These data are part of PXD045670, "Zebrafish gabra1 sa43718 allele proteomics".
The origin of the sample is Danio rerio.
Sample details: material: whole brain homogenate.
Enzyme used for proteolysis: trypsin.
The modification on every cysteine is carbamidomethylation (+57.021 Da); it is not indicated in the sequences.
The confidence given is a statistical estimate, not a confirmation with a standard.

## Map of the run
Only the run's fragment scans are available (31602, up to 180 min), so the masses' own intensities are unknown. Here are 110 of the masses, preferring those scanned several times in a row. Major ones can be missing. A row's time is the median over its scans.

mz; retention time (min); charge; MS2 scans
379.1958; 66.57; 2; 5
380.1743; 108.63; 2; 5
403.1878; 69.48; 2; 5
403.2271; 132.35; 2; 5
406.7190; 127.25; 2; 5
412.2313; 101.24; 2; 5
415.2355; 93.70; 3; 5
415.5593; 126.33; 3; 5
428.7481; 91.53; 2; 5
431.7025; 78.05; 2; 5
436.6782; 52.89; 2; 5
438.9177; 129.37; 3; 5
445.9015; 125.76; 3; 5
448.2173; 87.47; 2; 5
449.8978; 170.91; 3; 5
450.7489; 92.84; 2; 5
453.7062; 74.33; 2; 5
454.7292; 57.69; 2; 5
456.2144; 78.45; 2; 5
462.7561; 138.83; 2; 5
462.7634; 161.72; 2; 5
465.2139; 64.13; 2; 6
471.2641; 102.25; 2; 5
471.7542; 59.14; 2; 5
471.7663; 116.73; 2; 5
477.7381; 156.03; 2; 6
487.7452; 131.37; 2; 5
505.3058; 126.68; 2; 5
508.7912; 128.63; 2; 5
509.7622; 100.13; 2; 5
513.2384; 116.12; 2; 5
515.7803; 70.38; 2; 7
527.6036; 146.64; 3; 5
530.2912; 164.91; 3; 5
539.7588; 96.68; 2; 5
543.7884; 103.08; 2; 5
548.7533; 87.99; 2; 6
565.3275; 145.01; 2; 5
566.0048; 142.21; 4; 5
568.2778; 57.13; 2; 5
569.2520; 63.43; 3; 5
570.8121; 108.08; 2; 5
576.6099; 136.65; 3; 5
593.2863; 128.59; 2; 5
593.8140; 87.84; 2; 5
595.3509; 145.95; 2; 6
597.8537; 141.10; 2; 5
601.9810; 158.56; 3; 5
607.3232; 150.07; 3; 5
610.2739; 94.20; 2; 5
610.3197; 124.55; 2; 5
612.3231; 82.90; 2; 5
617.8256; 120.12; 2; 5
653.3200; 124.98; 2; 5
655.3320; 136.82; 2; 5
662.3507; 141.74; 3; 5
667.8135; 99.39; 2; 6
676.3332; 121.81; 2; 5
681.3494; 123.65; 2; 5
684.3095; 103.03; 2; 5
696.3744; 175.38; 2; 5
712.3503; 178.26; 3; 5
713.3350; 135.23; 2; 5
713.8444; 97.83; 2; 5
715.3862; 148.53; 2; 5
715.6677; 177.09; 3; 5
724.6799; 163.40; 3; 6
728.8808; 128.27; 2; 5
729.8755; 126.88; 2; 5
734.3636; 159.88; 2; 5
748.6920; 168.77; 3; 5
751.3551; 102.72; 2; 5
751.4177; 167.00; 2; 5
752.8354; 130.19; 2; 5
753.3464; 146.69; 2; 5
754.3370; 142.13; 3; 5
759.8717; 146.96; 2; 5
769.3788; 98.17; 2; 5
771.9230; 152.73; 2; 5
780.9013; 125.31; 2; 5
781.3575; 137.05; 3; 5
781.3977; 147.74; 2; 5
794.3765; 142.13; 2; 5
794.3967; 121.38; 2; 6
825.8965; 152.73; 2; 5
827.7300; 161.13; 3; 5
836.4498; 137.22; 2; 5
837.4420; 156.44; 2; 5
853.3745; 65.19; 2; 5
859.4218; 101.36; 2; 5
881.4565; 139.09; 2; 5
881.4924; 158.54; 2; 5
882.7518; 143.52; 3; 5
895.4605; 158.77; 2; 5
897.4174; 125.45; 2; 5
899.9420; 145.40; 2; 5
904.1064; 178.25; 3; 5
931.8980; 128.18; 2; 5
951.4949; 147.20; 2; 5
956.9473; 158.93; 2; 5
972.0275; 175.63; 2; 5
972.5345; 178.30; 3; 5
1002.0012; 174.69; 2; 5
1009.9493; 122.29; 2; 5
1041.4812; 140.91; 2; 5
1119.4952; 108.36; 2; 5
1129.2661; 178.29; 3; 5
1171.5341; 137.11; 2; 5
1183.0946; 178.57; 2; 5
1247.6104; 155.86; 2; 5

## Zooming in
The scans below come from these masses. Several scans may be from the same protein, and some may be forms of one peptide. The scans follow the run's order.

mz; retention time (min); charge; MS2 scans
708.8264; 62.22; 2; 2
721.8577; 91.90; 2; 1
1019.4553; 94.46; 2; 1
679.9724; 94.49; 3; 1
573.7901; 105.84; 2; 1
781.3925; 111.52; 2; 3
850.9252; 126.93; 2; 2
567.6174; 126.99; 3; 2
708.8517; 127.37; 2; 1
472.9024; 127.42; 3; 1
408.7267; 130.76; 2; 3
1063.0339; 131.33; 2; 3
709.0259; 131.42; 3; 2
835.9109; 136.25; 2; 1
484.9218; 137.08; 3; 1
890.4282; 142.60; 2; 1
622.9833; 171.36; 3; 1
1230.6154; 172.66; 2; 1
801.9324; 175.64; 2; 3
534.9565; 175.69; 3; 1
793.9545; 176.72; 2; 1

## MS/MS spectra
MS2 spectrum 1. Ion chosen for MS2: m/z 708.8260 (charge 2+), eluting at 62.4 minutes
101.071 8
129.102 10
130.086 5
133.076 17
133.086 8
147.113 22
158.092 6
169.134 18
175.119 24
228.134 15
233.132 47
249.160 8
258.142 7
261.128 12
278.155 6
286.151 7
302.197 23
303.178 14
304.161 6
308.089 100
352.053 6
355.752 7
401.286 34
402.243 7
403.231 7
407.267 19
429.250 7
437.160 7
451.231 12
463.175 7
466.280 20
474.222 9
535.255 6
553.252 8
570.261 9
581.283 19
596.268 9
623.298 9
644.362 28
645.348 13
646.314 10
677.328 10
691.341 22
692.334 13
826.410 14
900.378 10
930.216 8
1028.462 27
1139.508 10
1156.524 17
Peak annotations: {"147.113": "y1", "466.280": "y3", "826.410": "y7", "1028.462": "y9", "1156.524": "y10", "261.128": "b2", "129.102": "y1-H2O", "130.086": "y1-NH3", "1139.508": "y10-NH3", "570.261": "y10-NH3^2+", "233.132": "a2", "101.071": "Imm-Q"}
Interpretation: M[Oxidation]IQSDTSGDYRK
P(correct): 90%

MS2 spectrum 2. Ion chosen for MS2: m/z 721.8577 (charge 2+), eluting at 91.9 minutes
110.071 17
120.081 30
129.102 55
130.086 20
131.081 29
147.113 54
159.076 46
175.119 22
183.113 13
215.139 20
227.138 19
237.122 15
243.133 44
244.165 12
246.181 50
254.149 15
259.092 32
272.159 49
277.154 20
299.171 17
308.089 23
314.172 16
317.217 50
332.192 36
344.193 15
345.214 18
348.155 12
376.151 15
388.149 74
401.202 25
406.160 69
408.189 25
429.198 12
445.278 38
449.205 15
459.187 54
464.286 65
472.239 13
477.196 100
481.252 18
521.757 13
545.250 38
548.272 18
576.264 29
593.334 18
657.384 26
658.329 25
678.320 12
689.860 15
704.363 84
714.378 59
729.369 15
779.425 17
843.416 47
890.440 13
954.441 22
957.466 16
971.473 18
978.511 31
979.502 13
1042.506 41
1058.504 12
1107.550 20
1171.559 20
Peak annotations: {"147.113": "y1", "408.189": "y3", "545.250": "y4", "658.329": "y5", "729.369": "y6", "843.416": "y7", "971.473": "y8", "1042.506": "y9", "521.757": "y9^2+", "1171.559": "y10", "159.076": "b2", "272.159": "b3", "401.202": "b4", "472.239": "b5", "129.102": "y1-H2O", "130.086": "y1-NH3", "344.193": "y3-CH4SO", "481.252": "y4-CH4SO", "954.441": "y8-NH3", "978.511": "y9-CH4SO", "1107.550": "y10-CH4SO", "254.149": "b3-H2O", "131.081": "a2", "244.165": "a3", "689.860": "prec-CH4SO^2+", "299.171": "int. NAL", "314.172": "int. ALE", "110.071": "Imm-H"}
Interpretation: SALEAQNALHNM[Oxidation]K
P(correct): 99%

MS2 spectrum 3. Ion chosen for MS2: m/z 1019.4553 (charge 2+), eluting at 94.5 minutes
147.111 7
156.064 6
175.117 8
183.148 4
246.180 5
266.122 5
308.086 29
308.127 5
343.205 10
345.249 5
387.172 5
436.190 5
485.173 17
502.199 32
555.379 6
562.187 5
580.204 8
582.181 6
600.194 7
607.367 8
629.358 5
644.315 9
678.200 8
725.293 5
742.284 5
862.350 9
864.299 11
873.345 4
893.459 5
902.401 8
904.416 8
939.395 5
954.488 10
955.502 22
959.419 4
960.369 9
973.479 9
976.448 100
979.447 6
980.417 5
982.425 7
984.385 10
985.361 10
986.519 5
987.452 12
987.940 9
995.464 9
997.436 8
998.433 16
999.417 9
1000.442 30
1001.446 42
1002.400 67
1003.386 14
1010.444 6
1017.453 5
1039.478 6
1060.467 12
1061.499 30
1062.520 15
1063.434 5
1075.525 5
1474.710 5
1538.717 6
Peak annotations: {"147.111": "y1", "246.180": "y2", "345.249": "y3", "555.379": "y5", "1075.525": "y10", "1538.717": "y14", "902.401": "y16^2+", "1474.710": "y14-CH4SO", "436.190": "b4-CH4SO", "987.452": "prec-CH4SO^2+", "1010.444": "prec-H2O^2+"}
Interpretation: SM[Oxidation]HQSQTM[Oxidation]EGCSSPIVVK
P(correct): 90%

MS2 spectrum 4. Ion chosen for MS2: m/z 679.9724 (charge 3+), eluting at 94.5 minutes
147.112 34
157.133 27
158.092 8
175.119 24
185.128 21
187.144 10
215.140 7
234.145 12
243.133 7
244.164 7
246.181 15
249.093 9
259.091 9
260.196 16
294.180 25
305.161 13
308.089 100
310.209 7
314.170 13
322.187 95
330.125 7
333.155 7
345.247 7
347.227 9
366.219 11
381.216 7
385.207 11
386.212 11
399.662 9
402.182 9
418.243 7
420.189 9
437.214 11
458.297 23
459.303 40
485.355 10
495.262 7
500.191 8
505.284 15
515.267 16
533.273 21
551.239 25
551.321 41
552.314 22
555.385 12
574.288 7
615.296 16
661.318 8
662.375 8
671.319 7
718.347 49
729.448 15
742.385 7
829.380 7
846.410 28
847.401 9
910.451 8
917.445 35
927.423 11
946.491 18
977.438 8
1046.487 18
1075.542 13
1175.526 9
Same neutral mass as scan 3, in a different charge state and at about the same time. Recurring here: that scan's y1, y2, y3, y5 and y10.
Peak annotations: {"147.112": "y1", "246.181": "y2", "345.247": "y3", "555.385": "y5", "729.448": "y7", "946.491": "y9", "1075.542": "y10", "500.191": "b4", "399.662": "b7-H2O^2+"}
Interpretation: SM[Oxidation]HQSQTM[Oxidation]EGCSSPIVVK
P(correct): 90%

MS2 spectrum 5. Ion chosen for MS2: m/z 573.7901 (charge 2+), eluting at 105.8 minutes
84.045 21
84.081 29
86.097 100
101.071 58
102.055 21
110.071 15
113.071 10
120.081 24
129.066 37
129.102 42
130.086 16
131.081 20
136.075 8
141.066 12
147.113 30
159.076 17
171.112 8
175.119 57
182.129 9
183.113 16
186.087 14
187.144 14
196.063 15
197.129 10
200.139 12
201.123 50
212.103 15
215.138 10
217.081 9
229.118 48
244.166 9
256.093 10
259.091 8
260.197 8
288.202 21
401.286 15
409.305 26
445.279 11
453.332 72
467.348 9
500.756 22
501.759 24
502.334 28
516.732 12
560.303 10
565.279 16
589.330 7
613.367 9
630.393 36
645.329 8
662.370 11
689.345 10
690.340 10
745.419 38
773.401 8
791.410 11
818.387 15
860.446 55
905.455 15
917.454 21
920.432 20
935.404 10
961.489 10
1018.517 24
Peak annotations: {"175.119": "y1", "288.202": "y2", "401.286": "y3", "502.334": "y4", "630.393": "y5", "745.419": "y6", "860.446": "y7", "961.489": "y8", "1018.517": "y9", "129.066": "b2", "186.087": "b3", "613.367": "y5-NH3", "500.756": "y9-H2O^2+", "101.071": "a2", "565.279": "prec-NH3^2+", "84.045": "Imm-Q-NH3", "86.097": "Imm-L/I"}
Interpretation: GAGTDDQTLIR
P(correct): 99%

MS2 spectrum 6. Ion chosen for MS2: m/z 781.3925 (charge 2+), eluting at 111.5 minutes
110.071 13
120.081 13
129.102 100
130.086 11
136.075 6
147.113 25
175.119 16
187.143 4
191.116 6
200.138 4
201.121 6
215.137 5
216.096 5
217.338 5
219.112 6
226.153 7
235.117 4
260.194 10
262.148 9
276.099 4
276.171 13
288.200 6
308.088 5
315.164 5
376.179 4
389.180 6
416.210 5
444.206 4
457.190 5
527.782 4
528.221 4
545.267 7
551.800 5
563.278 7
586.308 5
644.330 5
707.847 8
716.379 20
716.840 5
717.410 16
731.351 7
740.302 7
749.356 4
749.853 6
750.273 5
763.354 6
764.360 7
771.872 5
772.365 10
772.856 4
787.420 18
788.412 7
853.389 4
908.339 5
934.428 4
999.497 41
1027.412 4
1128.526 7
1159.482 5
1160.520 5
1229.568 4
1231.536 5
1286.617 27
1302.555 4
Peak annotations: {"147.113": "y1", "260.194": "y2", "716.379": "y6", "787.420": "y7", "999.497": "y9", "1128.526": "y10", "1229.568": "y11", "1286.617": "y12", "707.847": "y13^2+", "276.171": "b2", "563.278": "b5", "1302.555": "b12", "129.102": "y1-H2O", "130.086": "y1-NH3", "545.267": "b5-H2O", "416.210": "int. KGTE", "457.190": "int. PTEE", "120.081": "Imm-F"}
Interpretation: FKGTEPDAPTEELK
P(correct): 99%

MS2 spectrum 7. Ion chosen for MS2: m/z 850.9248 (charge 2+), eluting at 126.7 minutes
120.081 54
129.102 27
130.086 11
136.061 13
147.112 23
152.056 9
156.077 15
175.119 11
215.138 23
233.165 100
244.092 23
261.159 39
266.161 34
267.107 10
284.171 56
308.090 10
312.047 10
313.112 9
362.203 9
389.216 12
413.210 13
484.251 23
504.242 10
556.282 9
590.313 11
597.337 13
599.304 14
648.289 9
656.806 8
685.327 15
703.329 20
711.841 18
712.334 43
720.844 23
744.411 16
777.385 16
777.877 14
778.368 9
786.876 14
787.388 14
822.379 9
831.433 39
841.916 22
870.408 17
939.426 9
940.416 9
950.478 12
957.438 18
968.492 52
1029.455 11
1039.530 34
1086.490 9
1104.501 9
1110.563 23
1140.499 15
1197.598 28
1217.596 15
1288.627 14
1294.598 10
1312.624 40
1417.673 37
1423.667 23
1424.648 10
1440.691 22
Peak annotations: {"147.112": "y1", "284.171": "y2", "413.210": "y3", "484.251": "y4", "597.337": "y5", "744.411": "y6", "831.433": "y7", "968.492": "y8", "1039.530": "y9", "1110.563": "y10", "1197.598": "y11", "599.304": "y11^2+", "1312.624": "y12", "1440.691": "y13", "720.844": "y13^2+", "777.385": "y14^2+", "261.159": "b2", "389.216": "b3", "504.242": "b4", "870.408": "b8", "957.438": "b9", "1104.501": "b10", "1217.596": "b11", "1288.627": "b12", "1417.673": "b13", "777.877": "b14^2+", "129.102": "y1-H2O", "130.086": "y1-NH3", "266.161": "y2-H2O", "950.478": "y8-H2O", "1294.598": "y12-H2O", "1423.667": "y13-NH3", "711.841": "y13-H2O^2+", "712.334": "y13-NH3^2+", "939.426": "b9-H2O", "940.416": "b9-NH3", "1086.490": "b10-H2O", "233.165": "a2", "841.916": "prec-H2O^2+", "244.092": "int. QD", "267.107": "int. EH", "120.081": "Imm-F"}
Interpretation: FIQDSAAHSFLAEHK
P(correct): 99%

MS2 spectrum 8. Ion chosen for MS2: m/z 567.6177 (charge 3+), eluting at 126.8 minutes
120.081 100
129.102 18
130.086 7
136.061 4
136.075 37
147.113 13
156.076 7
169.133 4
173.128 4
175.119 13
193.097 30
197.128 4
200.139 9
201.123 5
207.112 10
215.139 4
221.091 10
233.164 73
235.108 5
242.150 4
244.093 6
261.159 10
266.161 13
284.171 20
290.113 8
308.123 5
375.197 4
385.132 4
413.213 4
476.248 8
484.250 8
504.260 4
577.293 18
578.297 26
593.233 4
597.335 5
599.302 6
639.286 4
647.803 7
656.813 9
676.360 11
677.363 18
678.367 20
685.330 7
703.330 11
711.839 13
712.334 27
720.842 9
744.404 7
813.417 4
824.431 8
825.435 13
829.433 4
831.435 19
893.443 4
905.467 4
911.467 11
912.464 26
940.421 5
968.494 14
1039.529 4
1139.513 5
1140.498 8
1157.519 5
The same neutral mass as scan 7, at another charge and at about the same time. Shared peaks include scan 7's y4, y5, y6, y7, y8, y9, y11^2+ and y13^2+.
Peak annotations: {"147.113": "y1", "284.171": "y2", "413.213": "y3", "207.112": "y3^2+", "484.250": "y4", "597.335": "y5", "744.404": "y6", "831.435": "y7", "968.494": "y8", "1039.529": "y9", "599.302": "y11^2+", "656.813": "y12^2+", "720.842": "y13^2+", "261.159": "b2", "129.102": "y1-H2O", "130.086": "y1-NH3", "266.161": "y2-H2O", "813.417": "y7-H2O", "647.803": "y12-H2O^2+", "711.839": "y13-H2O^2+", "712.334": "y13-NH3^2+", "940.421": "b9-NH3", "233.164": "a2", "235.108": "int. SF", "242.150": "int. IQ", "244.093": "int. QD", "120.081": "Imm-F"}
Interpretation: FIQDSAAHSFLAEHK
P(correct): 99%

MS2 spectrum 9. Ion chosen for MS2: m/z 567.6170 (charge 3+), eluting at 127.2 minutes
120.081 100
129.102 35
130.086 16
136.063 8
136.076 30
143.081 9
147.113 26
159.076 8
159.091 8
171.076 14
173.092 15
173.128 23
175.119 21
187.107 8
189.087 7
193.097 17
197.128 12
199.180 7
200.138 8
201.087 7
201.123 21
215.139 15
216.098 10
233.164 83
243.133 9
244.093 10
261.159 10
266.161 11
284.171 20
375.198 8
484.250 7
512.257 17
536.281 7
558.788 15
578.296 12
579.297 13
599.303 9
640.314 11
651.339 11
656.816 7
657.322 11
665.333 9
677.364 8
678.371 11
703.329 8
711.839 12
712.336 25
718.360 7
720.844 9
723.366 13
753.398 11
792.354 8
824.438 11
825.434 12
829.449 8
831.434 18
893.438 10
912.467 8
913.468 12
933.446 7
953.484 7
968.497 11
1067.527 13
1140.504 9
The same precursor as scan 8 and at about the same time. Recurring here: that scan's y1, y2, y4, y7, y8, y11^2+, y12^2+ and y13^2+.
Peak annotations: {"147.113": "y1", "284.171": "y2", "484.250": "y4", "831.434": "y7", "968.497": "y8", "599.303": "y11^2+", "656.816": "y12^2+", "720.844": "y13^2+", "261.159": "b2", "129.102": "y1-H2O", "130.086": "y1-NH3", "266.161": "y2-H2O", "711.839": "y13-H2O^2+", "712.336": "y13-NH3^2+", "233.164": "a2", "120.081": "Imm-F", "657.322": "y12^2+ iso1"}
Interpretation: FIQDSAAHSFLAEHK
P(correct): 99%

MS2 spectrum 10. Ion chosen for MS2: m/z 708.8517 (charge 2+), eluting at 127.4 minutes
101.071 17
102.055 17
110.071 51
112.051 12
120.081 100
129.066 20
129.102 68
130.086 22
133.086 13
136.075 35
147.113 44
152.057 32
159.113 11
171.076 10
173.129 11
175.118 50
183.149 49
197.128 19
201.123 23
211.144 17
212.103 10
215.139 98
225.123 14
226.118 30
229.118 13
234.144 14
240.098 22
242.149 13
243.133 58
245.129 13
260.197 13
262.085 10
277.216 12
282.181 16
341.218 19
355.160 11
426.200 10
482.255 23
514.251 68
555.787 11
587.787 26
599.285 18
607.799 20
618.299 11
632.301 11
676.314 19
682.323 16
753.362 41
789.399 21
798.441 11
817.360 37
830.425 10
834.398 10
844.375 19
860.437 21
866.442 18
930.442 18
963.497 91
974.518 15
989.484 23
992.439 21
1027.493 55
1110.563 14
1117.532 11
Peak annotations: {"175.118": "y1", "599.285": "y5", "817.360": "y7", "930.442": "y8", "1027.493": "y9", "514.251": "y9^2+", "587.787": "y10^2+", "243.133": "b2", "682.323": "y6-CH4SO", "753.362": "y7-CH4SO", "866.442": "y8-CH4SO", "963.497": "y9-CH4SO", "482.255": "y9-CH4SO^2+", "1110.563": "y10-CH4SO", "555.787": "y10-CH4SO^2+", "225.123": "b2-H2O", "102.055": "a1", "215.139": "a2", "282.181": "int. PIA", "110.071": "Imm-H", "120.081": "Imm-F"}
Interpretation: EIFPIAM[Oxidation]THADR
P(correct): 99%

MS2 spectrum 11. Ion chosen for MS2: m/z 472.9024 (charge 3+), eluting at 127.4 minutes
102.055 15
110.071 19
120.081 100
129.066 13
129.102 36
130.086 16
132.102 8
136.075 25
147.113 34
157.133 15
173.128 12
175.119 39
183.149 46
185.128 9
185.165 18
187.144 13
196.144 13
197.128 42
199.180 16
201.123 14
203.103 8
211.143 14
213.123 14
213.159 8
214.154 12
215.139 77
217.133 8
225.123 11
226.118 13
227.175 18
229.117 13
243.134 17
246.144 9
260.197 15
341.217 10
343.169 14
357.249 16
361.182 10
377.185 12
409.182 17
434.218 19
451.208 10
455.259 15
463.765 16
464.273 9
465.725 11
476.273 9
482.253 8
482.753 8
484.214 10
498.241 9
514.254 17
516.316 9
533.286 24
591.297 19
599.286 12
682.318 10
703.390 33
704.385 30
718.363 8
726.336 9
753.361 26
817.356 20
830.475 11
Same neutral mass as scan 10, in a different charge state and at about the same time. Recurring here: that scan's b2, y1, y5, y7 and y9^2+.
Peak annotations: {"175.119": "y1", "361.182": "y3", "498.241": "y4", "599.286": "y5", "817.356": "y7", "409.182": "y7^2+", "465.725": "y8^2+", "514.254": "y9^2+", "243.134": "b2", "343.169": "y3-H2O", "753.361": "y7-CH4SO", "377.185": "y7-CH4SO^2+", "482.253": "y9-CH4SO^2+", "225.123": "b2-H2O", "102.055": "a1", "215.139": "a2", "110.071": "Imm-H", "120.081": "Imm-F", "482.753": "y9-CH4SO^2+ iso1"}
Interpretation: EIFPIAM[Oxidation]THADR
P(correct): 99%

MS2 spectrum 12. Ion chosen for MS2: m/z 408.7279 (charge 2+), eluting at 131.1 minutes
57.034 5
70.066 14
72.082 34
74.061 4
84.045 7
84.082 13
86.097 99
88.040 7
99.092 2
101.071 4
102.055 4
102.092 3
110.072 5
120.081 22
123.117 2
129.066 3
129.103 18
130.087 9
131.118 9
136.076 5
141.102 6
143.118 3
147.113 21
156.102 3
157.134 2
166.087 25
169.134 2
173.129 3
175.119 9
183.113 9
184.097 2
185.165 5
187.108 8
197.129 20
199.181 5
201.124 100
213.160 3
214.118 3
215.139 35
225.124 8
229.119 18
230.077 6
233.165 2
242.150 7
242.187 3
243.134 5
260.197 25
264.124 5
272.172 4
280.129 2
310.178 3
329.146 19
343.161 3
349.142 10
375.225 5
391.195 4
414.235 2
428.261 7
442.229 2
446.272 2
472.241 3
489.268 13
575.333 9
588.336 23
Peak annotations: {"147.113": "y1", "260.197": "y2", "375.225": "y3", "489.268": "y4", "588.336": "y5", "229.119": "b2", "442.229": "b4", "129.103": "y1-H2O", "130.087": "y1-NH3", "242.187": "y2-H2O", "472.241": "y4-NH3", "310.178": "b3-H2O", "88.040": "a1", "201.124": "a2", "414.235": "a4", "185.165": "int. LV-CO", "213.160": "int. LV", "214.118": "int. VN", "230.077": "int. ND", "329.146": "int. VND", "343.161": "int. NDL", "72.082": "Imm-V", "84.082": "Imm-K-NH3", "86.097": "Imm-L/I"}
Interpretation: DLVNDLK
P(correct): 98%

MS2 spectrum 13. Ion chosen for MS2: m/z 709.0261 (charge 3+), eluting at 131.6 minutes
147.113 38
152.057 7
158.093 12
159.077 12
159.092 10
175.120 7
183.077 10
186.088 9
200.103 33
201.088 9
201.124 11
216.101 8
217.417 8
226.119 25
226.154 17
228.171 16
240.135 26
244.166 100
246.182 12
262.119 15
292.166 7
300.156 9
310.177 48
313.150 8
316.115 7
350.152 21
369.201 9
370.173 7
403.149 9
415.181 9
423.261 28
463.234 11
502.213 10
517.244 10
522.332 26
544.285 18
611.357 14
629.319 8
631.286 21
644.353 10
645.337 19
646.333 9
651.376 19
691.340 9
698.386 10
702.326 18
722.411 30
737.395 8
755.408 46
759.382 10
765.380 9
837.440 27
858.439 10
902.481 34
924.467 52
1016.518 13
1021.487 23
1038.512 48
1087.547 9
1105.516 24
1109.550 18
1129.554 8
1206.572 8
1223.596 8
Peak annotations: {"147.113": "y1", "310.177": "y2", "423.261": "y3", "522.332": "y4", "651.376": "y5", "722.411": "y6", "837.440": "y7", "924.467": "y8", "1038.512": "y9", "1109.550": "y10", "1223.596": "y11", "159.077": "b2", "611.357": "b6", "698.386": "b7", "755.408": "b8", "902.481": "b9", "1016.518": "b10", "1087.547": "b11", "544.285": "b11^2+", "292.166": "y2-H2O", "1021.487": "y9-NH3", "1206.572": "y11-NH3", "240.135": "b3-H2O", "737.395": "b8-H2O", "369.201": "b8-H2O^2+", "158.093": "int. NA-CO", "183.077": "int. AE-H2O", "186.088": "int. NA", "201.088": "int. AE", "201.124": "int. TV", "216.101": "int. QS", "226.119": "int. PQ", "226.154": "int. KP", "228.171": "int. VK", "262.119": "int. FN", "300.156": "int. AEV", "313.150": "int. PQS", "316.115": "int. DAE", "370.173": "int. PQSG", "403.149": "int. SDAE", "415.181": "int. DAEV", "517.244": "int. PQSGF", "631.286": "int. PQSGFN"}
Interpretation: GTVKPQSGFNANSDAEVLYK
P(correct): 99%

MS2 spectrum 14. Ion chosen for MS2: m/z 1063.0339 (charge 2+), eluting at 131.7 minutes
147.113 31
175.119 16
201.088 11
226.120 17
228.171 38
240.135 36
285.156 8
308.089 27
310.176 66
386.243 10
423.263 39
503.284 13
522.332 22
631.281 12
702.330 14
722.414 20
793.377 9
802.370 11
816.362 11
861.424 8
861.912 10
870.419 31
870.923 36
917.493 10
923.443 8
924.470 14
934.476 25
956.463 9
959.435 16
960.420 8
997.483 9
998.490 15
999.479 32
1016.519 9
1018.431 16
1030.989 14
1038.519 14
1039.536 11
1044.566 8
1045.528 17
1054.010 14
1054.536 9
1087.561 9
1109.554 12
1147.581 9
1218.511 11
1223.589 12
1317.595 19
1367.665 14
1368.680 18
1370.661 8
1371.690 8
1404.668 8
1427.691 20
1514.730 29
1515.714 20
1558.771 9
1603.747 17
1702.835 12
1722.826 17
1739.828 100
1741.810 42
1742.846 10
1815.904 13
The same neutral mass as scan 13, at another charge and at about the same time. Recurring here: that scan's y2, y3, y4, y6, y8, y9, y10 and y11.
Peak annotations: {"147.113": "y1", "310.176": "y2", "423.263": "y3", "522.332": "y4", "722.414": "y6", "924.470": "y8", "1038.519": "y9", "1109.554": "y10", "1223.589": "y11", "1370.661": "y12", "1427.691": "y13", "1514.730": "y14", "1739.828": "y16", "870.419": "y16^2+", "934.476": "y17^2+", "386.243": "b4", "1016.519": "b10", "1087.561": "b11", "702.330": "b14^2+", "1603.747": "b16", "802.370": "b16^2+", "1702.835": "b17", "1815.904": "b18", "1722.826": "y16-NH3", "861.424": "y16-H2O^2+", "861.912": "y16-NH3^2+", "240.135": "b3-H2O", "999.479": "b10-NH3", "793.377": "b16-H2O^2+", "1054.536": "prec-NH3^2+", "201.088": "int. AE", "226.120": "int. PQ", "228.171": "int. VK", "870.923": "y16^2+ iso1"}
Interpretation: GTVKPQSGFNANSDAEVLYK
P(correct): 99%

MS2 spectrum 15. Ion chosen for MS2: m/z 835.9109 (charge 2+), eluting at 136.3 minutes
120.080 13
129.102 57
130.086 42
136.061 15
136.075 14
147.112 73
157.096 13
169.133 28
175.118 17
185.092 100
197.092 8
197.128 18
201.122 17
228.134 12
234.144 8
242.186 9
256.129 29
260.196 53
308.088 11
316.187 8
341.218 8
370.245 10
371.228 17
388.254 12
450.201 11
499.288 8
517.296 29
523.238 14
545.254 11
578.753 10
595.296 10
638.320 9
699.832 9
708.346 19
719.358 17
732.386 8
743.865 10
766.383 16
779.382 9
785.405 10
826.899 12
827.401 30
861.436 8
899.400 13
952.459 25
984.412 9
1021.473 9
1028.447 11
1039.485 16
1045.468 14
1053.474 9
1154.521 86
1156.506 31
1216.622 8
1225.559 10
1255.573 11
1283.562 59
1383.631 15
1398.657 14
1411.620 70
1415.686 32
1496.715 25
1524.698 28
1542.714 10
Peak annotations: {"147.112": "y1", "260.196": "y2", "388.254": "y3", "517.296": "y4", "719.358": "y6", "595.296": "y9^2+", "1415.686": "y11", "708.346": "y11^2+", "743.865": "y12^2+", "779.382": "y13^2+", "185.092": "b2", "256.129": "b3", "638.320": "b6", "766.383": "b7", "952.459": "b8", "1039.485": "b9", "1154.521": "b10", "1283.562": "b11", "1411.620": "b12", "1524.698": "b13", "129.102": "y1-H2O", "130.086": "y1-NH3", "242.186": "y2-H2O", "370.245": "y3-H2O", "371.228": "y3-NH3", "499.288": "y4-H2O", "1398.657": "y11-NH3", "699.832": "y11-NH3^2+", "1021.473": "b9-H2O", "157.096": "a2", "228.134": "a3", "1255.573": "a11", "1383.631": "a12", "1496.715": "a13", "826.899": "prec-H2O^2+", "827.401": "prec-NH3^2+"}
Interpretation: [Acetyl]-AAAPERQWSDEQLK
P(correct): 99%

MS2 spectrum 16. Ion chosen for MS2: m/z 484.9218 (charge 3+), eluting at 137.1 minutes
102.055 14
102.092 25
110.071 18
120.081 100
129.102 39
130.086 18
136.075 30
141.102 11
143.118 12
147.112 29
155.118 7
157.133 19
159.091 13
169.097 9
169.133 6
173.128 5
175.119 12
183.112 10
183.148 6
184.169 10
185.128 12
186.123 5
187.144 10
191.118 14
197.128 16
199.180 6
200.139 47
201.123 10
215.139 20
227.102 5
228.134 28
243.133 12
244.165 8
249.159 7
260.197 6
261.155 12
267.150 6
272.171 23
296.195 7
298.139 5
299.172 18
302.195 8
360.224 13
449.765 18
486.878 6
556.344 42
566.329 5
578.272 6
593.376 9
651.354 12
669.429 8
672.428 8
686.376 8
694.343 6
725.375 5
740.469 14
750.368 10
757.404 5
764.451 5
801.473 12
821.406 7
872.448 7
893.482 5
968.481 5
Peak annotations: {"147.112": "y1", "651.354": "y5", "893.482": "y7", "578.272": "y9^2+", "185.128": "b2", "129.102": "y1-H2O", "130.086": "y1-NH3", "157.133": "a2", "102.055": "Imm-E", "136.075": "Imm-Y"}
Interpretation: LALDM[Oxidation]EINAYRK
P(correct): 85%
Other contenders: anything else (confidence 15%)

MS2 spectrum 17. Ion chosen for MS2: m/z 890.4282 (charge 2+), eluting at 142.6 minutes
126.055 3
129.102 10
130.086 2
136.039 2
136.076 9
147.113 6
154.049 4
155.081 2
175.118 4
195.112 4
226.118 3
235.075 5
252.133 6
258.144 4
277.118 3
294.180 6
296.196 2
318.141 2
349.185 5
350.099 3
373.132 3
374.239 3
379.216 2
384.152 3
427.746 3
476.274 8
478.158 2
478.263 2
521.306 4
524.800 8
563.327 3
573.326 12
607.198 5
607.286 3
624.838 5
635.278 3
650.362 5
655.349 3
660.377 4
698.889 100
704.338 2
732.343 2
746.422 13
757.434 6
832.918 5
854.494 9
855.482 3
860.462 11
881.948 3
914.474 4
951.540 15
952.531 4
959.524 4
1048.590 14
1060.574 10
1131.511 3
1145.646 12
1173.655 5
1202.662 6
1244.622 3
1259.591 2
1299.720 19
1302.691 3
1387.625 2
Peak annotations: {"147.113": "y1", "374.239": "y3", "521.306": "y4", "746.422": "y6", "860.462": "y7", "959.524": "y8", "1060.574": "y9", "1173.655": "y10", "1302.691": "y11", "235.075": "b2", "350.099": "b3", "478.158": "b4", "607.198": "b5", "1131.511": "b10", "129.102": "y1-H2O", "130.086": "y1-NH3", "258.144": "y2-NH3"}
Interpretation: SM[Oxidation]DQEITVNPQFVQK
P(correct): 90%
Apparently also in the isolation window: YGYPPGPPPPPPPPPPR, 2+, precursor 890.47. Ions: y1 175.118, b3 384.152, y5 563.327, b6 635.278, y6 660.377, y7 757.434, y9 951.540, y10 1048.590, y11 1145.646, y12 1202.662, y13 1299.720

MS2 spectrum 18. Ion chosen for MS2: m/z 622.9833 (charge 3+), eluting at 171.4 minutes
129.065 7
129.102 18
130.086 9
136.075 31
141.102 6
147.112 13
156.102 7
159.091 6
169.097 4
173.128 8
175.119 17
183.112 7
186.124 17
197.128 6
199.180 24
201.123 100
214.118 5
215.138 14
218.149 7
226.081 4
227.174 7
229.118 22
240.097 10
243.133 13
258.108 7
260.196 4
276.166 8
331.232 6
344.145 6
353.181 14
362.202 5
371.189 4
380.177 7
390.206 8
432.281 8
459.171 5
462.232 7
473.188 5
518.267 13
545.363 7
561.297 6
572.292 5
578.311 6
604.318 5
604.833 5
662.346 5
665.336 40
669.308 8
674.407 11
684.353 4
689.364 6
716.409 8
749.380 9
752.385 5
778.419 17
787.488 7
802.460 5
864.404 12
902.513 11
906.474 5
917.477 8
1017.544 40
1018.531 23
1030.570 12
Peak annotations: {"175.119": "y1", "390.206": "y3", "518.267": "y4", "665.336": "y5", "778.419": "y6", "906.474": "y7", "258.108": "b2", "371.189": "b3", "684.353": "b6", "240.097": "b2-H2O", "353.181": "b3-H2O", "136.075": "Imm-Y"}
Interpretation: EQLIEAYNQLFQSQR
P(correct): 99%
Apparently also in the isolation window: DIDDLELTLAK, 2+, precursor 623.33. Ions: y1 147.112, y2 218.149, b2 229.118, y3 331.232, b3 344.145, y4 432.281, b4 459.171, y5 545.363, y6 674.407, y7 787.488, y8 902.513, y9 1017.544

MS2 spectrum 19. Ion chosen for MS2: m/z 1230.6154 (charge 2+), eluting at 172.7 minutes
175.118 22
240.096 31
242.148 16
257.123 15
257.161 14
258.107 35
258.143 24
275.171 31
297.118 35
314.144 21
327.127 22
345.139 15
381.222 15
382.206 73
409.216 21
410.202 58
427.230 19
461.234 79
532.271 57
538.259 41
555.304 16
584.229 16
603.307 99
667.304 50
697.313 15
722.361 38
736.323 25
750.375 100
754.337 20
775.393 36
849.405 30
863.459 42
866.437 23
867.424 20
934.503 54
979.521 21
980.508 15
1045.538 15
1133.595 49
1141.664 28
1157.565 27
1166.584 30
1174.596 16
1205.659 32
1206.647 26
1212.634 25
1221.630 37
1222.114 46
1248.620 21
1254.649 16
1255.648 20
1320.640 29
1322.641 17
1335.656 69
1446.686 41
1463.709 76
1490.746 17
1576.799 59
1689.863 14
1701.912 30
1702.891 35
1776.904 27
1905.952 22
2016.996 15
Peak annotations: {"275.171": "y2", "461.234": "y4", "532.271": "y5", "603.307": "y6", "750.375": "y7", "863.459": "y8", "934.503": "y9", "1133.595": "y11", "1248.620": "y12", "1335.656": "y13", "1463.709": "y14", "1576.799": "y15", "1689.863": "y16", "1776.904": "y17", "1905.952": "y18", "1166.584": "y22^2+", "257.123": "b2", "314.144": "b3", "427.230": "b4", "1212.634": "b11", "257.161": "y2-H2O", "258.143": "y2-NH3", "1045.538": "y10-NH3", "1446.686": "y14-NH3", "2016.996": "y19-NH3", "240.096": "b2-NH3", "297.118": "b3-NH3", "409.216": "b4-H2O", "410.202": "b4-NH3", "538.259": "b5-NH3", "667.304": "b6-NH3", "754.337": "b7-NH3", "866.437": "b8-H2O", "867.424": "b8-NH3", "979.521": "b9-H2O", "980.508": "b9-NH3", "1221.630": "prec-H2O^2+", "1222.114": "prec-NH3^2+", "242.148": "int. IQ", "258.107": "int. QE", "327.127": "int. QES-H2O", "345.139": "int. QES"}
Interpretation: QQGIQESLIQSDAQALFAAGEQK
P(correct): 90%

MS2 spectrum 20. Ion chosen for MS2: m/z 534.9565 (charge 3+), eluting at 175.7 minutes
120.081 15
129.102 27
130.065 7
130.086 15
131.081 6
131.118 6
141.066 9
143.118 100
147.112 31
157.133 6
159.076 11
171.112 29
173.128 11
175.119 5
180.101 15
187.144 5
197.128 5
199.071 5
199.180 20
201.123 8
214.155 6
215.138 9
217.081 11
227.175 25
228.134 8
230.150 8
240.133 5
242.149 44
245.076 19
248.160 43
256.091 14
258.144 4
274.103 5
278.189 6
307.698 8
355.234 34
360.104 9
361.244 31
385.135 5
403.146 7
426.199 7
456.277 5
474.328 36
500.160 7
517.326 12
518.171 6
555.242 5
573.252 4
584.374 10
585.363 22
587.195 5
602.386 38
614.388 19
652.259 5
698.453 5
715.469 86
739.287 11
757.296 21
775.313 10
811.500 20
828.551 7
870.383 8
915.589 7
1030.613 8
Peak annotations: {"147.112": "y1", "248.160": "y2", "361.244": "y3", "474.328": "y4", "602.386": "y5", "715.469": "y6", "828.551": "y7", "915.589": "y8", "1030.613": "y9", "171.112": "b2", "228.134": "b3", "573.252": "b6", "775.313": "b8", "129.102": "y1-H2O", "130.086": "y1-NH3", "230.150": "y2-H2O", "584.374": "y5-H2O", "585.363": "y5-NH3", "426.199": "b5-H2O", "555.242": "b6-H2O", "757.296": "b8-H2O", "870.383": "b9-H2O", "143.118": "a2", "131.081": "int. GT-CO", "141.066": "int. GT-H2O", "159.076": "int. GT", "173.128": "int. SI-CO", "187.144": "int. LT-CO", "197.128": "int. LT-H2O", "199.071": "int. TD-H2O", "199.180": "int. IL-CO", "201.123": "int. SI", "214.155": "int. LQ-CO", "215.138": "int. LT", "217.081": "int. TD", "227.175": "int. IL", "242.149": "int. LQ", "245.076": "int. DE", "256.091": "int. GTD-H2O", "274.103": "int. GTD", "355.234": "int. ILQ", "360.104": "int. DED", "403.146": "int. GTDE"}
Interpretation: GLGTDEDSILQLLTK
P(correct): 99%

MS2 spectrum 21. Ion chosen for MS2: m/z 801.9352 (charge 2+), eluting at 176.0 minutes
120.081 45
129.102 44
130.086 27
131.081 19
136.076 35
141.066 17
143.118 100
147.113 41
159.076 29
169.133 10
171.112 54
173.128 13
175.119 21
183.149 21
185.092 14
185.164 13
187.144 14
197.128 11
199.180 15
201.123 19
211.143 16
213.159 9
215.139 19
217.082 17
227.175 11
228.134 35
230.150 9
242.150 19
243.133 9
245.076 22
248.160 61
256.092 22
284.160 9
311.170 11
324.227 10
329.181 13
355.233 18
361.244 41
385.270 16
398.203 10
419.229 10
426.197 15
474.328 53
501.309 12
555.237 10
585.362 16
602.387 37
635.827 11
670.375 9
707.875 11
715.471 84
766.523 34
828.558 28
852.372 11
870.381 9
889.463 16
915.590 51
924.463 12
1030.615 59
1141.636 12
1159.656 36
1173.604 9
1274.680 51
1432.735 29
The same neutral mass as scan 20, in a different charge state and at about the same time. Shared peaks include scan 20's y2, y3, y4, y5, y6, y7, y8 and y9.
Peak annotations: {"147.113": "y1", "248.160": "y2", "361.244": "y3", "474.328": "y4", "602.387": "y5", "715.471": "y6", "828.558": "y7", "915.590": "y8", "1030.615": "y9", "1159.656": "y10", "1274.680": "y11", "171.112": "b2", "228.134": "b3", "329.181": "b4", "129.102": "y1-H2O", "130.086": "y1-NH3", "230.150": "y2-H2O", "585.362": "y5-NH3", "1141.636": "y10-H2O", "707.875": "y13-H2O^2+", "311.170": "b4-H2O", "426.197": "b5-H2O", "555.237": "b6-H2O", "870.381": "b9-H2O", "143.118": "a2", "131.081": "int. GT-CO", "141.066": "int. GT-H2O", "159.076": "int. GT", "173.128": "int. SI-CO", "187.144": "int. LT-CO", "197.128": "int. LT-H2O", "199.180": "int. IL-CO", "201.123": "int. SI", "215.139": "int. LT", "217.082": "int. TD", "227.175": "int. IL", "242.150": "int. LQ", "245.076": "int. DE", "355.233": "int. ILQ"}
Interpretation: GLGTDEDSILQLLTK
P(correct): 99%

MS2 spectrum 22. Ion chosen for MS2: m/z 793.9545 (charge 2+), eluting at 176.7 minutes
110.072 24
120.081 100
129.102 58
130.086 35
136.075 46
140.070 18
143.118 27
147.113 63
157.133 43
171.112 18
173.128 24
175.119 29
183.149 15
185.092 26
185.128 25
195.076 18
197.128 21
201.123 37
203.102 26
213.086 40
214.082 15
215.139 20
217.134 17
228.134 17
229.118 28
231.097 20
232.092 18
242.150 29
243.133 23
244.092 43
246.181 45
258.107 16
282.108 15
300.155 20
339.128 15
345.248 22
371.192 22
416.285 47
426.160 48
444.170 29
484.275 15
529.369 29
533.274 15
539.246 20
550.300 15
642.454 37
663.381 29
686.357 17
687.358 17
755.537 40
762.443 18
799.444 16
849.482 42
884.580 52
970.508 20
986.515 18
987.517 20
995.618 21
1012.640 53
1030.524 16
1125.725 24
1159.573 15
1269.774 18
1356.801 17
Peak annotations: {"147.113": "y1", "246.181": "y2", "345.248": "y3", "416.285": "y4", "529.369": "y5", "642.454": "y6", "755.537": "y7", "884.580": "y8", "1012.640": "y9", "1125.725": "y10", "1269.774": "y12", "1356.801": "y13", "231.097": "b2", "129.102": "y1-H2O", "130.086": "y1-NH3", "995.618": "y9-NH3", "213.086": "b2-H2O", "444.170": "b5-H2O", "203.102": "a2", "214.082": "int. SGS-H2O", "232.092": "int. SGS"}
Interpretation: ETSGSLQEILLAVVK
P(correct): 99%
Apparently also in the isolation window: ALDALREFNEEGALSVLQQFK, 3+, precursor 793.42. Ions: b2 185.128, b3 300.155, b4 371.192, b5 484.275, y4 550.300, y5 663.381, y7 849.482, b9 1030.524, b10 1159.573

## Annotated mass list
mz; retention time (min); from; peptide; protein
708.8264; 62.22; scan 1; M[Oxidation]IQSDTSGDYRK; anxa5b
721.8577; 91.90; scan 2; SALEAQNALHNM[Oxidation]K; celf1
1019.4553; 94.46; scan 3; SM[Oxidation]HQSQTM[Oxidation]EGCSSPIVVK; celf1
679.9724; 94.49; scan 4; SM[Oxidation]HQSQTM[Oxidation]EGCSSPIVVK; celf1
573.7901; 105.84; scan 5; GAGTDDQTLIR; anxa5b
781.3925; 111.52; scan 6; FKGTEPDAPTEELK; fkbp3
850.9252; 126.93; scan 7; FIQDSAAHSFLAEHK; fkbp3
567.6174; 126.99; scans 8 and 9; FIQDSAAHSFLAEHK; fkbp3
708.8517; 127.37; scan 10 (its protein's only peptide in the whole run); EIFPIAM[Oxidation]THADR; cyp3c4 (rests on one peptide)
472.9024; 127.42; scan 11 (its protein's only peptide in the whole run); EIFPIAM[Oxidation]THADR; cyp3c4 (rests on one peptide)
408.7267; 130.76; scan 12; DLVNDLK; anxa5b
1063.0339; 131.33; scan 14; GTVKPQSGFNANSDAEVLYK; anxa5b
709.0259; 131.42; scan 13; GTVKPQSGFNANSDAEVLYK; anxa5b
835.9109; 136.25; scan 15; [Acetyl]-AAAPERQWSDEQLK; fkbp3
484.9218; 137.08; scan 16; LALDM[Oxidation]EINAYRK; lmnb2
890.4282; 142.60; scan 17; SM[Oxidation]DQEITVNPQFVQK; cops3
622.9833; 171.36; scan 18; EQLIEAYNQLFQSQR; fkbp3
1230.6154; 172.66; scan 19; QQGIQESLIQSDAQALFAAGEQK; anxa5b
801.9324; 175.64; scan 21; GLGTDEDSILQLLTK; anxa5b
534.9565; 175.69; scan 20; GLGTDEDSILQLLTK; anxa5b
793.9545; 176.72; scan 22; ETSGSLQEILLAVVK; anxa5b

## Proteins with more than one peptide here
- Scans 1, 5, 12, 13, 14, 19, 20, 21 and 22: 7 peptides of Annexin (anxa5b, Q803A1). These scans cover residues 5-24, 28-42, 62-68, 160-182, 224-238, 257-267 and 295-306 of its 317 residues.
- Scans 2, 3 and 4: 2 peptides of CUGBP Elav-like family member 1 (celf1, Q9IBD0). These scans cover residues 71-83 and 167-184 of its 501 residues.
- Scans 6, 7, 8, 9, 15 and 18: 4 peptides of peptidylprolyl isomerase (fkbp3, Q503C0). These scans cover residues 2-15, 27-41 and 56-84 of its 220 residues.